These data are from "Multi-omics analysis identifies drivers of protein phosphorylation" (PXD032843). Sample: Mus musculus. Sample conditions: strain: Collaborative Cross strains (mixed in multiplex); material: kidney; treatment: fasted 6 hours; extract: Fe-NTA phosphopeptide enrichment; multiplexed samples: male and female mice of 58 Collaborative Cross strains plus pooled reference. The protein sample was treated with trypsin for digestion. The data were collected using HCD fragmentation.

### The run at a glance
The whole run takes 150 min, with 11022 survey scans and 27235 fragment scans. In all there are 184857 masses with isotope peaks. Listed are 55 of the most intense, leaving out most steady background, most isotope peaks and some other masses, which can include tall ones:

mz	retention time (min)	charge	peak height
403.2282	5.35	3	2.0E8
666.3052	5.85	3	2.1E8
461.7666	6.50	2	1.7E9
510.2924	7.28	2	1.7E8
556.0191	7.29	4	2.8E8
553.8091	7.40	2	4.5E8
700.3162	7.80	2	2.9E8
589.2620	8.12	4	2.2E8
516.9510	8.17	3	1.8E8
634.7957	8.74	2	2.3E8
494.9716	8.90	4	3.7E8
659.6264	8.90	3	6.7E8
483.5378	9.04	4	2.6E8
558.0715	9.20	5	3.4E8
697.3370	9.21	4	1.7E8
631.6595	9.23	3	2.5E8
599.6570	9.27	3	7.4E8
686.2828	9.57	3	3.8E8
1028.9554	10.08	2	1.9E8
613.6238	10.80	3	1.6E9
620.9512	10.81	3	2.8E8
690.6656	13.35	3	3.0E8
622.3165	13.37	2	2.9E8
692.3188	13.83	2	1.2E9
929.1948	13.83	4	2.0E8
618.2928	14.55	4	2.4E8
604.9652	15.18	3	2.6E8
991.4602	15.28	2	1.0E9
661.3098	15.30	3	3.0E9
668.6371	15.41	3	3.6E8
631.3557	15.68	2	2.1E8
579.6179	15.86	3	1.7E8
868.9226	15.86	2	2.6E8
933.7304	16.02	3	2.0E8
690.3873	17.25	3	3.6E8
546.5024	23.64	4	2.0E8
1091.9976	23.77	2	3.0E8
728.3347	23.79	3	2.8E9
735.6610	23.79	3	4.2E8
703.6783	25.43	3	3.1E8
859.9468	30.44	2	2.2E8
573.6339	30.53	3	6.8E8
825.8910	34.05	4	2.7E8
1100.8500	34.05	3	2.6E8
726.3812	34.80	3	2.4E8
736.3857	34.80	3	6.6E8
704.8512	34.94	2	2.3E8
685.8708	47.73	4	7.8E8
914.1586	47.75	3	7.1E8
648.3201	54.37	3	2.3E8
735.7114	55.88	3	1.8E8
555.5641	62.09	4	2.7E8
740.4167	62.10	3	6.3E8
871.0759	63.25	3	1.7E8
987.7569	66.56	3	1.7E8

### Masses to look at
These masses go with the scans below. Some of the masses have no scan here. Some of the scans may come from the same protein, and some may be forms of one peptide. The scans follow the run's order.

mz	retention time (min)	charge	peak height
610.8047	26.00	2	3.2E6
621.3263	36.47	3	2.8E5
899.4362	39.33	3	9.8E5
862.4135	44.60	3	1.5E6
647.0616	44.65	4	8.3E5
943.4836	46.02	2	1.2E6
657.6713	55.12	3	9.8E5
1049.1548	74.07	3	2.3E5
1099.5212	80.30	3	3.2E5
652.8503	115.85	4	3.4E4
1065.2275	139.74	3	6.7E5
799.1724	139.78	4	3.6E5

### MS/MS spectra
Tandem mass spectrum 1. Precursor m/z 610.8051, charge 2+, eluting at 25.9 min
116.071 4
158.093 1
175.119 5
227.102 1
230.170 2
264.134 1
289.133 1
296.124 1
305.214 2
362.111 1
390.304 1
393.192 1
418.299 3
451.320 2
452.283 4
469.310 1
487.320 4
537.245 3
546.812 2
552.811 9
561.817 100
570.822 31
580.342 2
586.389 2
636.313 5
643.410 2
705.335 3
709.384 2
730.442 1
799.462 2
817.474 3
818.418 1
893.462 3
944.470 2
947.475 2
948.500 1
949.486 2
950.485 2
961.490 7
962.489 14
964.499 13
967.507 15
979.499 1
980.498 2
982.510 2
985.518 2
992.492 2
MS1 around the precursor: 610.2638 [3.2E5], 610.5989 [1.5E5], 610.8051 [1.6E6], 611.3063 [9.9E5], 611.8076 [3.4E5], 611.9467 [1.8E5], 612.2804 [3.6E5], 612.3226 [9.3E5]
Fragment assignments: 175.119 is y1, 393.192 is y3, 537.245 is y5, 636.313 is y6, 418.299 is b1, 158.093 is y1-NH3, 289.133 is y2-NH3, 705.335 is y7-H3PO4, 487.320 is b2-H3PO4, 586.389 is b3-H3PO4, 643.410 is b4-H3PO4, 730.442 is b5-H3PO4, 817.474 is b6-H3PO4, 390.304 is a1, 561.817 is parent-H3PO4++, 305.214 is intact tag
Peptide call: [TMTpro]-LS[Phospho]VGSSMR
Certainty: 99%
Runners-up: nothing close
From: Large neutral amino acids transporter small subunit 4 (Slc43a2, Q8CGA3)

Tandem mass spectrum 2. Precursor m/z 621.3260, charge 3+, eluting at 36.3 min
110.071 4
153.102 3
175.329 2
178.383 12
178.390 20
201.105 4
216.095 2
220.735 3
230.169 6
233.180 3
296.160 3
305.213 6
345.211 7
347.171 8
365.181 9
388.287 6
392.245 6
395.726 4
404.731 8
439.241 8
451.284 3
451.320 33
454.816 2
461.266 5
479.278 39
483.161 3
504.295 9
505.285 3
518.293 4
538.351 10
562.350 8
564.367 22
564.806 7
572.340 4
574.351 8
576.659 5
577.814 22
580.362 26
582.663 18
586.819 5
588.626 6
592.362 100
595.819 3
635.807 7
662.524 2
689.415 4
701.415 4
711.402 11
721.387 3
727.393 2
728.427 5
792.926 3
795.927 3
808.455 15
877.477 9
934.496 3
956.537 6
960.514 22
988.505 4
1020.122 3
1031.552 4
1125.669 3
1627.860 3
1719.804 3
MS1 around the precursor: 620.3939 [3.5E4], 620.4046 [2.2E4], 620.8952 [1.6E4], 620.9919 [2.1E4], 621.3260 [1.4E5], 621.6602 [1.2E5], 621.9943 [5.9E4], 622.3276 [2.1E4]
Fragment assignments: 451.320 is y1, 580.362 is y2, 711.402 is y3, 808.455 is y4, 404.731 is y4++, 635.807 is y8++, 392.245 is b1, 479.278 is b2, 592.362 is b3, 689.415 is b4, 562.350 is y2-H2O, 395.726 is y4-H2O++, 877.477 is y5-H3PO4, 439.241 is y5-H3PO4++, 586.819 is y8-H3PO4++, 461.266 is b2-H2O, 574.351 is b3-H2O, 956.537 is b7-H3PO4, 451.284 is a2, 564.367 is a3, 296.160 is int. PPT, 305.213 is intact tag
Peptide call: [TMTpro]-SSLPPTS[Phospho]PMEK[TMTpro]
Certainty: 98%
Runners-up: nothing close
From: NHS-like protein 2 (Nhsl2, B1AXH1)

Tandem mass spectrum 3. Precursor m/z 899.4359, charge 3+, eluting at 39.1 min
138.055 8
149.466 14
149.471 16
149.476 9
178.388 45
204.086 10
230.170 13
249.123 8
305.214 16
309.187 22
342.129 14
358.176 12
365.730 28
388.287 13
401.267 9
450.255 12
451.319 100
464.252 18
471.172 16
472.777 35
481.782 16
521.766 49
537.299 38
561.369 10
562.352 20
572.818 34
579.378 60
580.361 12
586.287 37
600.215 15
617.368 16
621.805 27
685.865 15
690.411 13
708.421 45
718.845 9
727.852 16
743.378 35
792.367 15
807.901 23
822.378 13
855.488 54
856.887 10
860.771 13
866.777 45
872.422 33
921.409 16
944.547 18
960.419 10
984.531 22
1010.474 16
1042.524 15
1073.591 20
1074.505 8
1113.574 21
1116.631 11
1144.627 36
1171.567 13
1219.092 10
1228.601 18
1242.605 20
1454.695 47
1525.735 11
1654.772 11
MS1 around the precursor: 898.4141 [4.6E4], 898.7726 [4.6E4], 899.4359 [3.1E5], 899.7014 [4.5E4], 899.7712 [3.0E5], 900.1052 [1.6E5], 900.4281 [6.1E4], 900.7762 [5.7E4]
Fragment assignments: 451.319 is y1, 579.378 is y2, 708.421 is y3, 855.488 is y4, 984.531 is y5, 1113.574 is y6, 1228.601 is y7, 1454.695 is y9, 727.852 is y9++, 1525.735 is y10, 1654.772 is y11, 358.176 is b3++, 464.252 is b5++, 1042.524 is b6, 521.766 is b6++, 1171.567 is b7, 586.287 is b7++, 1242.605 is b8, 621.805 is b8++, 792.367 is b11++, 856.887 is b12++, 921.409 is b13++, 561.369 is y2-H2O, 562.352 is y2-NH3, 690.411 is y3-H2O, 718.845 is y9-H2O++, 617.368 is b3-H3PO4, 309.187 is b3-H3PO4++, 365.730 is b4-H3PO4++, 944.547 is b6-H3PO4, 472.777 is b6-H3PO4++, 1073.591 is b7-H3PO4, 537.299 is b7-H3PO4++, 1144.627 is b8-H3PO4, 572.818 is b8-H3PO4++, 685.865 is b10-H3PO4++, 743.378 is b11-H3PO4++, 807.901 is b12-H3PO4++, 872.422 is b13-H3PO4++, 1010.474 is b15-H3PO4++, 1074.505 is b16-H3PO4++, 866.777 is parent-H3PO4+++, 342.129 is int. PED, 471.172 is int. PEDE, 600.215 is int. PEDEE, 305.214 is intact tag
Peptide call: [TMTpro]-RSS[Phospho]LVDEAPEDEEFEQK[TMTpro]
Certainty: 65%
Runners-up: [TMTpro]-RS[Phospho]SLVDEAPEDEEFEQK[TMTpro] (35%)
Localization is not certain.
From: Pericentriolar material 1 protein (Pcm1, Q9R0L6)

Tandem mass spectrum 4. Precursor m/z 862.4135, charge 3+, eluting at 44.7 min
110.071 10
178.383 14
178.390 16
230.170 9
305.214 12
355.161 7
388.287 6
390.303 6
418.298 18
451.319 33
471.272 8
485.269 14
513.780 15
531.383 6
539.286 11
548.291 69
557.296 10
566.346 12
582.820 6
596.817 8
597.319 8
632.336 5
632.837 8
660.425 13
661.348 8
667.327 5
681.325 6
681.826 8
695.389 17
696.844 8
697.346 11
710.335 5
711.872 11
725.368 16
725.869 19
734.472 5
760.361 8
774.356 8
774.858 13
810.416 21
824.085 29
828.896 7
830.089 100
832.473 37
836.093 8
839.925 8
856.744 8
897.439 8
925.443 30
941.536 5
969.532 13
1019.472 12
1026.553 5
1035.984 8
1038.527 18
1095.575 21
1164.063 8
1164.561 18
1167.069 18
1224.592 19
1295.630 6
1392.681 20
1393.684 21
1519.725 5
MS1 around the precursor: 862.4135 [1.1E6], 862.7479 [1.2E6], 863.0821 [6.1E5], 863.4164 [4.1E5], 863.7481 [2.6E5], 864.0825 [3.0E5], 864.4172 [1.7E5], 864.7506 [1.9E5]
Fragment assignments: 451.319 is y1, 566.346 is y2, 695.389 is y3, 810.416 is y4, 925.443 is y5, 1038.527 is y6, 1224.592 is y8, 1295.630 is y9, 1392.681 is y10, 696.844 is y10++, 418.298 is b1, 531.383 is b2, 660.425 is b3, 832.473 is b5, 969.532 is b6, 485.269 is b6++, 1026.553 is b7, 513.780 is b7++, 681.325 is b10++, 774.356 is b12++, 1095.575 is b8-H3PO4, 548.291 is b8-H3PO4++, 596.817 is b9-H3PO4++, 632.336 is b10-H3PO4++, 725.368 is b12-H3PO4++, 390.303 is a1, 941.536 is a6, 856.744 is parent-NH3+++, 355.161 is int. PAGE, 110.071 is imm(H), 305.214 is intact tag, 597.319 is b9-H3PO4++ iso1, 681.826 is b10++ iso1, 697.346 is y10++ iso1, 725.869 is b12-H3PO4++ iso1, 774.858 is b12++ iso1, 1393.684 is y10 iso1
Peptide call: [TMTpro]-ILEGDHGS[Phospho]PAGEIDDEDK[TMTpro]
Certainty: 99%
Runners-up: nothing close
From: Pericentriolar material 1 protein (Pcm1, Q9R0L6)

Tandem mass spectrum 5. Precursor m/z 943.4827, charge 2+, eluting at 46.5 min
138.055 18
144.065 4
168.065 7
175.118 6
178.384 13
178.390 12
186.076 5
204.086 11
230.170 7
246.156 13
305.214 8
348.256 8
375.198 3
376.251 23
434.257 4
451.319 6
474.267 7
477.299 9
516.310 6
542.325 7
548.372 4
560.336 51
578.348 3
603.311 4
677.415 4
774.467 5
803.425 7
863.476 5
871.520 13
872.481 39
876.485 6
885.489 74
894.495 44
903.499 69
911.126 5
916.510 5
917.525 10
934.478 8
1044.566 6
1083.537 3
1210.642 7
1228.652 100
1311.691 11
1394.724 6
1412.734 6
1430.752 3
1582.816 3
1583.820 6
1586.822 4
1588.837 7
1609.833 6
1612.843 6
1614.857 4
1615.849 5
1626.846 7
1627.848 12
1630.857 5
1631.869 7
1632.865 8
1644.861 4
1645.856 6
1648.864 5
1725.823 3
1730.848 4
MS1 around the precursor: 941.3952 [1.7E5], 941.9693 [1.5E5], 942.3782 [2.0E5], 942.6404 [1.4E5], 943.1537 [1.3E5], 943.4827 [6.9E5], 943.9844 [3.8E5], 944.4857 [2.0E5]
Fragment assignments: 175.118 is y1, 246.156 is y2, 375.198 is y3, 474.267 is y4, 603.311 is y5, 803.425 is y7, 916.510 is y8, 1044.566 is y9, 1228.652 is y11, 376.251 is b1, 477.299 is b2, 1083.537 is b7, 1210.642 is y11-H2O, 1311.691 is y12-H3PO4, 560.336 is b3-H3PO4, 872.481 is b6-H3PO4, 348.256 is a1, 894.495 is parent-H3PO4++, 934.478 is parent-H2O++, 305.214 is intact tag
Peptide call: [TMTpro]-ATT[Phospho]PSQLSIEVEAR
Certainty: 90%
Runners-up: [TMTpro]-ATTPS[Phospho]QLSIEVEAR (10%)
Localization is not certain.
From: NHS-like protein 2 (Nhsl2, B1AXH1)

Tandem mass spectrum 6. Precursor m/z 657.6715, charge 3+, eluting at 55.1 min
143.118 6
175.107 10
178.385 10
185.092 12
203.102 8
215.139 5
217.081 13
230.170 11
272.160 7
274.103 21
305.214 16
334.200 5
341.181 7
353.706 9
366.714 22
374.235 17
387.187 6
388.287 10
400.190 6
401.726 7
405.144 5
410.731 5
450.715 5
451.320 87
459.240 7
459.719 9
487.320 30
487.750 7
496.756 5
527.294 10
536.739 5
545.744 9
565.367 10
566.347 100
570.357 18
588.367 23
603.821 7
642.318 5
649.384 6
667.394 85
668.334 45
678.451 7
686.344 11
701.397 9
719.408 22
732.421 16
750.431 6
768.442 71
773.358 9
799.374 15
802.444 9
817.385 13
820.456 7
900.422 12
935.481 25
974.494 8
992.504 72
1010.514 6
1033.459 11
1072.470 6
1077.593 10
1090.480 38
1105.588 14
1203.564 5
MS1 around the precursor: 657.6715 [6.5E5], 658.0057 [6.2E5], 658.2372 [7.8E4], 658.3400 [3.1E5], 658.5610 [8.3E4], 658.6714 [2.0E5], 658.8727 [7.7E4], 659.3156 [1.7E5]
Fragment assignments: 451.320 is y1, 566.347 is y2, 667.394 is y3, 334.200 is y3++, 768.442 is y4, 527.294 is y7++, 686.344 is b3, 817.385 is b4, 1033.459 is b6, 1090.480 is b7, 1203.564 is b8, 649.384 is y3-H2O, 750.431 is y4-H2O, 487.320 is b2-H3PO4, 588.367 is b3-H3PO4, 668.334 is b3-H2O, 719.408 is b4-H3PO4, 799.374 is b4-H2O, 820.456 is b5-H3PO4, 900.422 is b5-H2O, 935.481 is b6-H3PO4, 992.504 is b7-H3PO4, 1072.470 is b7-H2O, 1105.588 is b8-H3PO4, 175.107 is int. TT-CO, 185.092 is int. TT-H2O, 203.102 is int. TT, 215.139 is int. IT, 217.081 is int. TD, 272.160 is int. GLT, 274.103 is int. TDG, 387.187 is int. TDGL, 405.144 is int. MTDG, 305.214 is intact tag
Peptide call: [TMTpro]-S[Phospho]ITMTDGLTTDK[TMTpro]
Certainty: 98%
Runners-up: nothing close
From: SH2 domain-containing protein 3C (Sh2d3c, Q9QZS8)

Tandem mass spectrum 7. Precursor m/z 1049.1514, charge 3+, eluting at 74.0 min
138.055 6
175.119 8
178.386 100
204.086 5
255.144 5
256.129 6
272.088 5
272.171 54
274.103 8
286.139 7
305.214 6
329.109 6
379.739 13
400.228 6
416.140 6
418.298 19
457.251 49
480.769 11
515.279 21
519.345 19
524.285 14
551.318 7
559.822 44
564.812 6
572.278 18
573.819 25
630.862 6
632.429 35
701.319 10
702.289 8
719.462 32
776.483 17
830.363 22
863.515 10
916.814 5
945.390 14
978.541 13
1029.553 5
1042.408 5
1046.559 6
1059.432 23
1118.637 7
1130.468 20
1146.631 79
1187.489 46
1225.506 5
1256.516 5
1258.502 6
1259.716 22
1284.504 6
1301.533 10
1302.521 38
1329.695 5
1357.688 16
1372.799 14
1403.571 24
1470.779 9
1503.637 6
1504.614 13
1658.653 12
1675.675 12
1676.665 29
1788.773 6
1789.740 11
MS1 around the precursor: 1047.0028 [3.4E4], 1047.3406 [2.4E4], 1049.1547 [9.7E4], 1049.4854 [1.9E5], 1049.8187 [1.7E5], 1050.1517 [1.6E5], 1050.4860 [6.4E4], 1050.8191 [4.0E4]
Fragment assignments: 175.119 is y1, 272.171 is y2, 400.228 is y3, 457.251 is y4, 572.278 is y5, 701.319 is y6, 830.363 is y7, 945.390 is y8, 1059.432 is y9, 1130.468 is y10, 1187.489 is y11, 1301.533 is y12, 1503.637 is y14, 1675.675 is y16, 1788.773 is y17, 418.298 is b1, 519.345 is b2, 632.429 is b3, 719.462 is b4, 776.483 is b5, 863.515 is b6, 978.541 is b7, 1357.688 is b10, 1470.779 is b11, 255.144 is y2-NH3, 1042.408 is y9-NH3, 1284.504 is y12-NH3, 1658.653 is y16-NH3, 1146.631 is b9-H3PO4, 1259.716 is b10-H3PO4, 1372.799 is b11-H3PO4, 1329.695 is a10, 274.103 is int. GDT, 286.139 is int. LGD, 305.214 is intact tag
Peptide call: [TMTpro]-LTLSGSDS[Phospho]VILGDTTNGANDEEDGQPR
Certainty: 95%
Runners-up: nothing close
From: Serine incorporator 3 (Serinc3, Q9QZI9)

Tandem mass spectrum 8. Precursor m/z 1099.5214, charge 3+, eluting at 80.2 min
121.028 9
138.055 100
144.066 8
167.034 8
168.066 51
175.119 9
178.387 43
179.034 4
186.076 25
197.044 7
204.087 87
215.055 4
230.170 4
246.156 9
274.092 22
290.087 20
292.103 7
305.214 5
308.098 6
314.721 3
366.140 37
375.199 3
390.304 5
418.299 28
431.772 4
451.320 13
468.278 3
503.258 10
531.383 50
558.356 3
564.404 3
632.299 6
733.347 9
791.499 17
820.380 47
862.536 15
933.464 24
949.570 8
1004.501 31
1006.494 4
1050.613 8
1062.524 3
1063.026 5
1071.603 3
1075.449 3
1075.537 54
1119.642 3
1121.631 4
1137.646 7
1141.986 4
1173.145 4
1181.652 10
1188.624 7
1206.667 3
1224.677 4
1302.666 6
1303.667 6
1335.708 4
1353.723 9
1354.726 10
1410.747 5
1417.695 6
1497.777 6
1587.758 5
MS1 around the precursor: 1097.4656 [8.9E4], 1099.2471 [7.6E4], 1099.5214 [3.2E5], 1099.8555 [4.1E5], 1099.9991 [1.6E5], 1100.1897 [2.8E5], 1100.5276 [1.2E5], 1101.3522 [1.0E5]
Fragment assignments: 175.119 is y1, 246.156 is y2, 375.199 is y3, 503.258 is y4, 632.299 is y5, 733.347 is y6, 820.380 is y7, 933.464 is y8, 1004.501 is y9, 1075.537 is y10, 1188.624 is y11, 1302.666 is y12, 1417.695 is y13, 418.299 is b1, 531.383 is b2, 791.499 is b4, 862.536 is b5, 949.570 is b6, 1050.613 is b7, 1137.646 is b8, 1224.677 is b9, 1353.723 is b10, 1410.747 is b11, 1497.777 is b12, 1587.758 is y15-H3PO4, 1119.642 is b8-H2O, 1206.667 is b9-H2O, 1335.708 is b10-H2O, 390.304 is a1, 305.214 is intact tag, 1303.667 is y12 iso1, 1354.726 is b10 iso1
Peptide call: [TMTpro]-ILPYASTSSEGSNST[Phospho]DNIAALSTEQEAR
Certainty: 45%
Runners-up: [TMTpro]-ILPYASTSSEGSNS[Phospho]TDNIAALSTEQEAR (45%)
Localization is not certain.
From: NHS-like protein 2 (Nhsl2, B1AXH1)

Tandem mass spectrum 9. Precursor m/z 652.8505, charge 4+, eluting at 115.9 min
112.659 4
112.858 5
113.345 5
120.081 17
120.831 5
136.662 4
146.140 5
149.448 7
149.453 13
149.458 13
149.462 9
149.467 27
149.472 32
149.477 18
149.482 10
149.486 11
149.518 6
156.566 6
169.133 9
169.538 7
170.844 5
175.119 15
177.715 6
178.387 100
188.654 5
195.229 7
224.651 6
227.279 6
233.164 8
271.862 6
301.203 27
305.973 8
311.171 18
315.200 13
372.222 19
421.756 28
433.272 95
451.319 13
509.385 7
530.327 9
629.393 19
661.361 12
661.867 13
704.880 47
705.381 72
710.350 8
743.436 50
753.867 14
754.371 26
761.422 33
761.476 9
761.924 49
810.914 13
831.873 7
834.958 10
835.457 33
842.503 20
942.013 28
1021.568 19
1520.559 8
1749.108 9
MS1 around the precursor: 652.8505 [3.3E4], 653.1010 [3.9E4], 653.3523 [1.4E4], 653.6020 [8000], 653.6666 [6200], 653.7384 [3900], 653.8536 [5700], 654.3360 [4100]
Fragment assignments: 175.119 is y1, 710.350 is y12++, 753.867 is y13++, 433.272 is b1, 530.327 is b2, 629.393 is b3, 743.436 is b4, 842.503 is b5, 1021.568 is y9-H3PO4, 661.361 is y12-H3PO4++, 704.880 is y13-H3PO4++, 761.422 is y14-H3PO4++, 834.958 is y15-H3PO4++, 311.171 is int. PVN, 120.081 is imm(F), 661.867 is y12-H3PO4++ iso1, 705.381 is y13-H3PO4++ iso1, 761.924 is y14-H3PO4++ iso1
Peptide call: [TMTpro]-QPVNVFLSSGRPPS[Phospho]VEELLR
Certainty: 80%
Runners-up: [TMTpro]-QPVNVFLSS[Phospho]GRPPSVEELLR (15%)
Localization is not certain.
From: NHS-like protein 2 (Nhsl2, B1AXH1)

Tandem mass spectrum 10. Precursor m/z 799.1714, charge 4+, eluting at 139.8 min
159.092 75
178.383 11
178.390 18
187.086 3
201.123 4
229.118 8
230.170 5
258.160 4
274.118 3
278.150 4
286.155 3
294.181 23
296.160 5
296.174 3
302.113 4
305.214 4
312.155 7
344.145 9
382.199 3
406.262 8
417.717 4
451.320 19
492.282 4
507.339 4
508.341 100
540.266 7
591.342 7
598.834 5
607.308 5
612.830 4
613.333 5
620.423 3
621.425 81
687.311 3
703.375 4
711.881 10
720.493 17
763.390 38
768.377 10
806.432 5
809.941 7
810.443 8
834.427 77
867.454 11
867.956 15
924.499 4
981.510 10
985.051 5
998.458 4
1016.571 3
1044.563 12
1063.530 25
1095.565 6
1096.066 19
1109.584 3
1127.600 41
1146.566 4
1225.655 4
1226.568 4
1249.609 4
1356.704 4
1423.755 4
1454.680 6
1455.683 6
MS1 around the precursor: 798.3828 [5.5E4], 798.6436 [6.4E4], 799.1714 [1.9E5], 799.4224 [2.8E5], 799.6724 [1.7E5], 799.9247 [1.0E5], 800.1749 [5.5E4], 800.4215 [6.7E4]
Fragment assignments: 451.320 is y1, 508.341 is y2, 621.425 is y3, 720.493 is y4, 985.051 is y15++, 406.262 is b1, 591.342 is b3, 763.390 is b5, 834.427 is b6, 1044.563 is b8, 1127.600 is b9-H3PO4, 806.432 is a6, 1016.571 is a8, 201.123 is int. DL-CO, 229.118 is int. DL, 258.160 is int. WV-CO, 274.118 is int. DW-CO, 278.150 is int. PPT-H2O, 286.155 is int. WV, 296.160 is int. PPT, 302.113 is int. DW, 312.155 is int. PVD, 344.145 is int. DLD, 492.282 is int. PPTPV, 540.266 is int. PVDLD, 607.308 is int. PPTPVD, 687.311 is int. PLT[Phospho]PPT, 159.092 is imm(W), 305.214 is intact tag
Peptide call: [TMTpro]-TGQGDAPLT[Phospho]PPTPVDLDLDWVLGK[TMTpro]
Certainty: 85%
Runners-up: another sequence or form (15%)
From: Phosphoribosylformylglycinamidine synthase (Pfas, Q5SUR0)

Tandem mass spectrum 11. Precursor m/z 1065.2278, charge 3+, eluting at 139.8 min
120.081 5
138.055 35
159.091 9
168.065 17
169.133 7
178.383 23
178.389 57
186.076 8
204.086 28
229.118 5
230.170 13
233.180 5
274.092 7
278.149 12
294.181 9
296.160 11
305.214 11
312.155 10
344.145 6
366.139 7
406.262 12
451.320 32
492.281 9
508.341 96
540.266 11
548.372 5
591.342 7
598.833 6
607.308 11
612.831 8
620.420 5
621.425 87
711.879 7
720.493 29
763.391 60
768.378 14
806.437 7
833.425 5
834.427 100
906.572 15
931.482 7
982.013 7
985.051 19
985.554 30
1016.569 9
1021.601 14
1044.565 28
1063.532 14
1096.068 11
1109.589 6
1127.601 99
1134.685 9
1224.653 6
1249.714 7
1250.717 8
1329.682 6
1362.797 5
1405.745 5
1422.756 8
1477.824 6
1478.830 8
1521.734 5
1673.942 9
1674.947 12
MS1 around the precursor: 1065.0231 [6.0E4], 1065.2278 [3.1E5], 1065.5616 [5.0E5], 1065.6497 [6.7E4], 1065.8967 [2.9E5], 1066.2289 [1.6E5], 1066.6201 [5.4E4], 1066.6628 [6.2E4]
Same neutral mass as scan 10, at another charge and at about the same time. The peaks in common include scan 10's b5, b6, b8, y1, y2, y3, y4 and y15++.
Fragment assignments: 451.320 is y1, 508.341 is y2, 621.425 is y3, 720.493 is y4, 906.572 is y5, 1021.601 is y6, 1134.685 is y7, 1249.714 is y8, 1362.797 is y9, 1477.824 is y10, 1673.942 is y12, 985.051 is y15++, 406.262 is b1, 591.342 is b3, 763.391 is b5, 834.427 is b6, 931.482 is b7, 1044.565 is b8, 1127.601 is b9-H3PO4, 1224.653 is b10-H3PO4, 1422.756 is b12-H3PO4, 806.437 is a6, 1016.569 is a8, 229.118 is int. DL, 278.149 is int. PPT-H2O, 296.160 is int. PPT, 312.155 is int. PVD, 344.145 is int. DLD, 492.281 is int. PPTPV, 540.266 is int. PVDLD, 607.308 is int. PPTPVD, 159.091 is imm(W), 305.214 is intact tag, 985.554 is y15++ iso1, 1250.717 is y8 iso1, 1478.830 is y10 iso1, 1674.947 is y12 iso1
Peptide call: [TMTpro]-TGQGDAPLT[Phospho]PPTPVDLDLDWVLGK[TMTpro]
Certainty: 99%
Runners-up: nothing close
From: Phosphoribosylformylglycinamidine synthase (Pfas, Q5SUR0)

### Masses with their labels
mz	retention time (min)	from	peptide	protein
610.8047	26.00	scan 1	[TMTpro]-LS[Phospho]VGSSMR	Slc43a2
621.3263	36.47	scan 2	[TMTpro]-SSLPPTS[Phospho]PMEK[TMTpro]	Nhsl2
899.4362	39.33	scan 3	[TMTpro]-RSS[Phospho]LVDEAPEDEEFEQK[TMTpro] (site uncertain)	Pcm1
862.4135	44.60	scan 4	[TMTpro]-ILEGDHGS[Phospho]PAGEIDDEDK[TMTpro]	Pcm1
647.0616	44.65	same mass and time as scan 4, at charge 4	[TMTpro]-ILEGDHGS[Phospho]PAGEIDDEDK[TMTpro]	Pcm1
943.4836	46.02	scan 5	[TMTpro]-ATT[Phospho]PSQLSIEVEAR (site uncertain)	Nhsl2
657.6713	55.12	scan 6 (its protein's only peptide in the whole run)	[TMTpro]-S[Phospho]ITMTDGLTTDK[TMTpro]	Sh2d3c (rests on one peptide)
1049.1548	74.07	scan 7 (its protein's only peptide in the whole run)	[TMTpro]-LTLSGSDS[Phospho]VILGDTTNGANDEEDGQPR	Serinc3 (rests on one peptide)
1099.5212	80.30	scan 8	[TMTpro]-ILPYASTSSEGSNST[Phospho]DNIAALSTEQEAR (site uncertain)	Nhsl2
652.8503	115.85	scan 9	[TMTpro]-QPVNVFLSSGRPPS[Phospho]VEELLR (site uncertain)	Nhsl2
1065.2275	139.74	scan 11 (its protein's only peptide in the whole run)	[TMTpro]-TGQGDAPLT[Phospho]PPTPVDLDLDWVLGK[TMTpro]	Pfas (rests on one peptide)
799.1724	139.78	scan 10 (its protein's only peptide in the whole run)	[TMTpro]-TGQGDAPLT[Phospho]PPTPVDLDLDWVLGK[TMTpro]	Pfas (rests on one peptide)

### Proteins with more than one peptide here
- Scans 2, 5, 8 and 9: 4 peptides of NHS-like protein 2 (Nhsl2, B1AXH1). These scans cover residues 115-134, 522-549, 683-696 and 752-762 of its 1219 residues.
- Scans 3 and 4: 2 peptides of Pericentriolar material 1 protein (Pcm1, Q9R0L6). These scans cover residues 643-659 and 1722-1739 of its 2025 residues.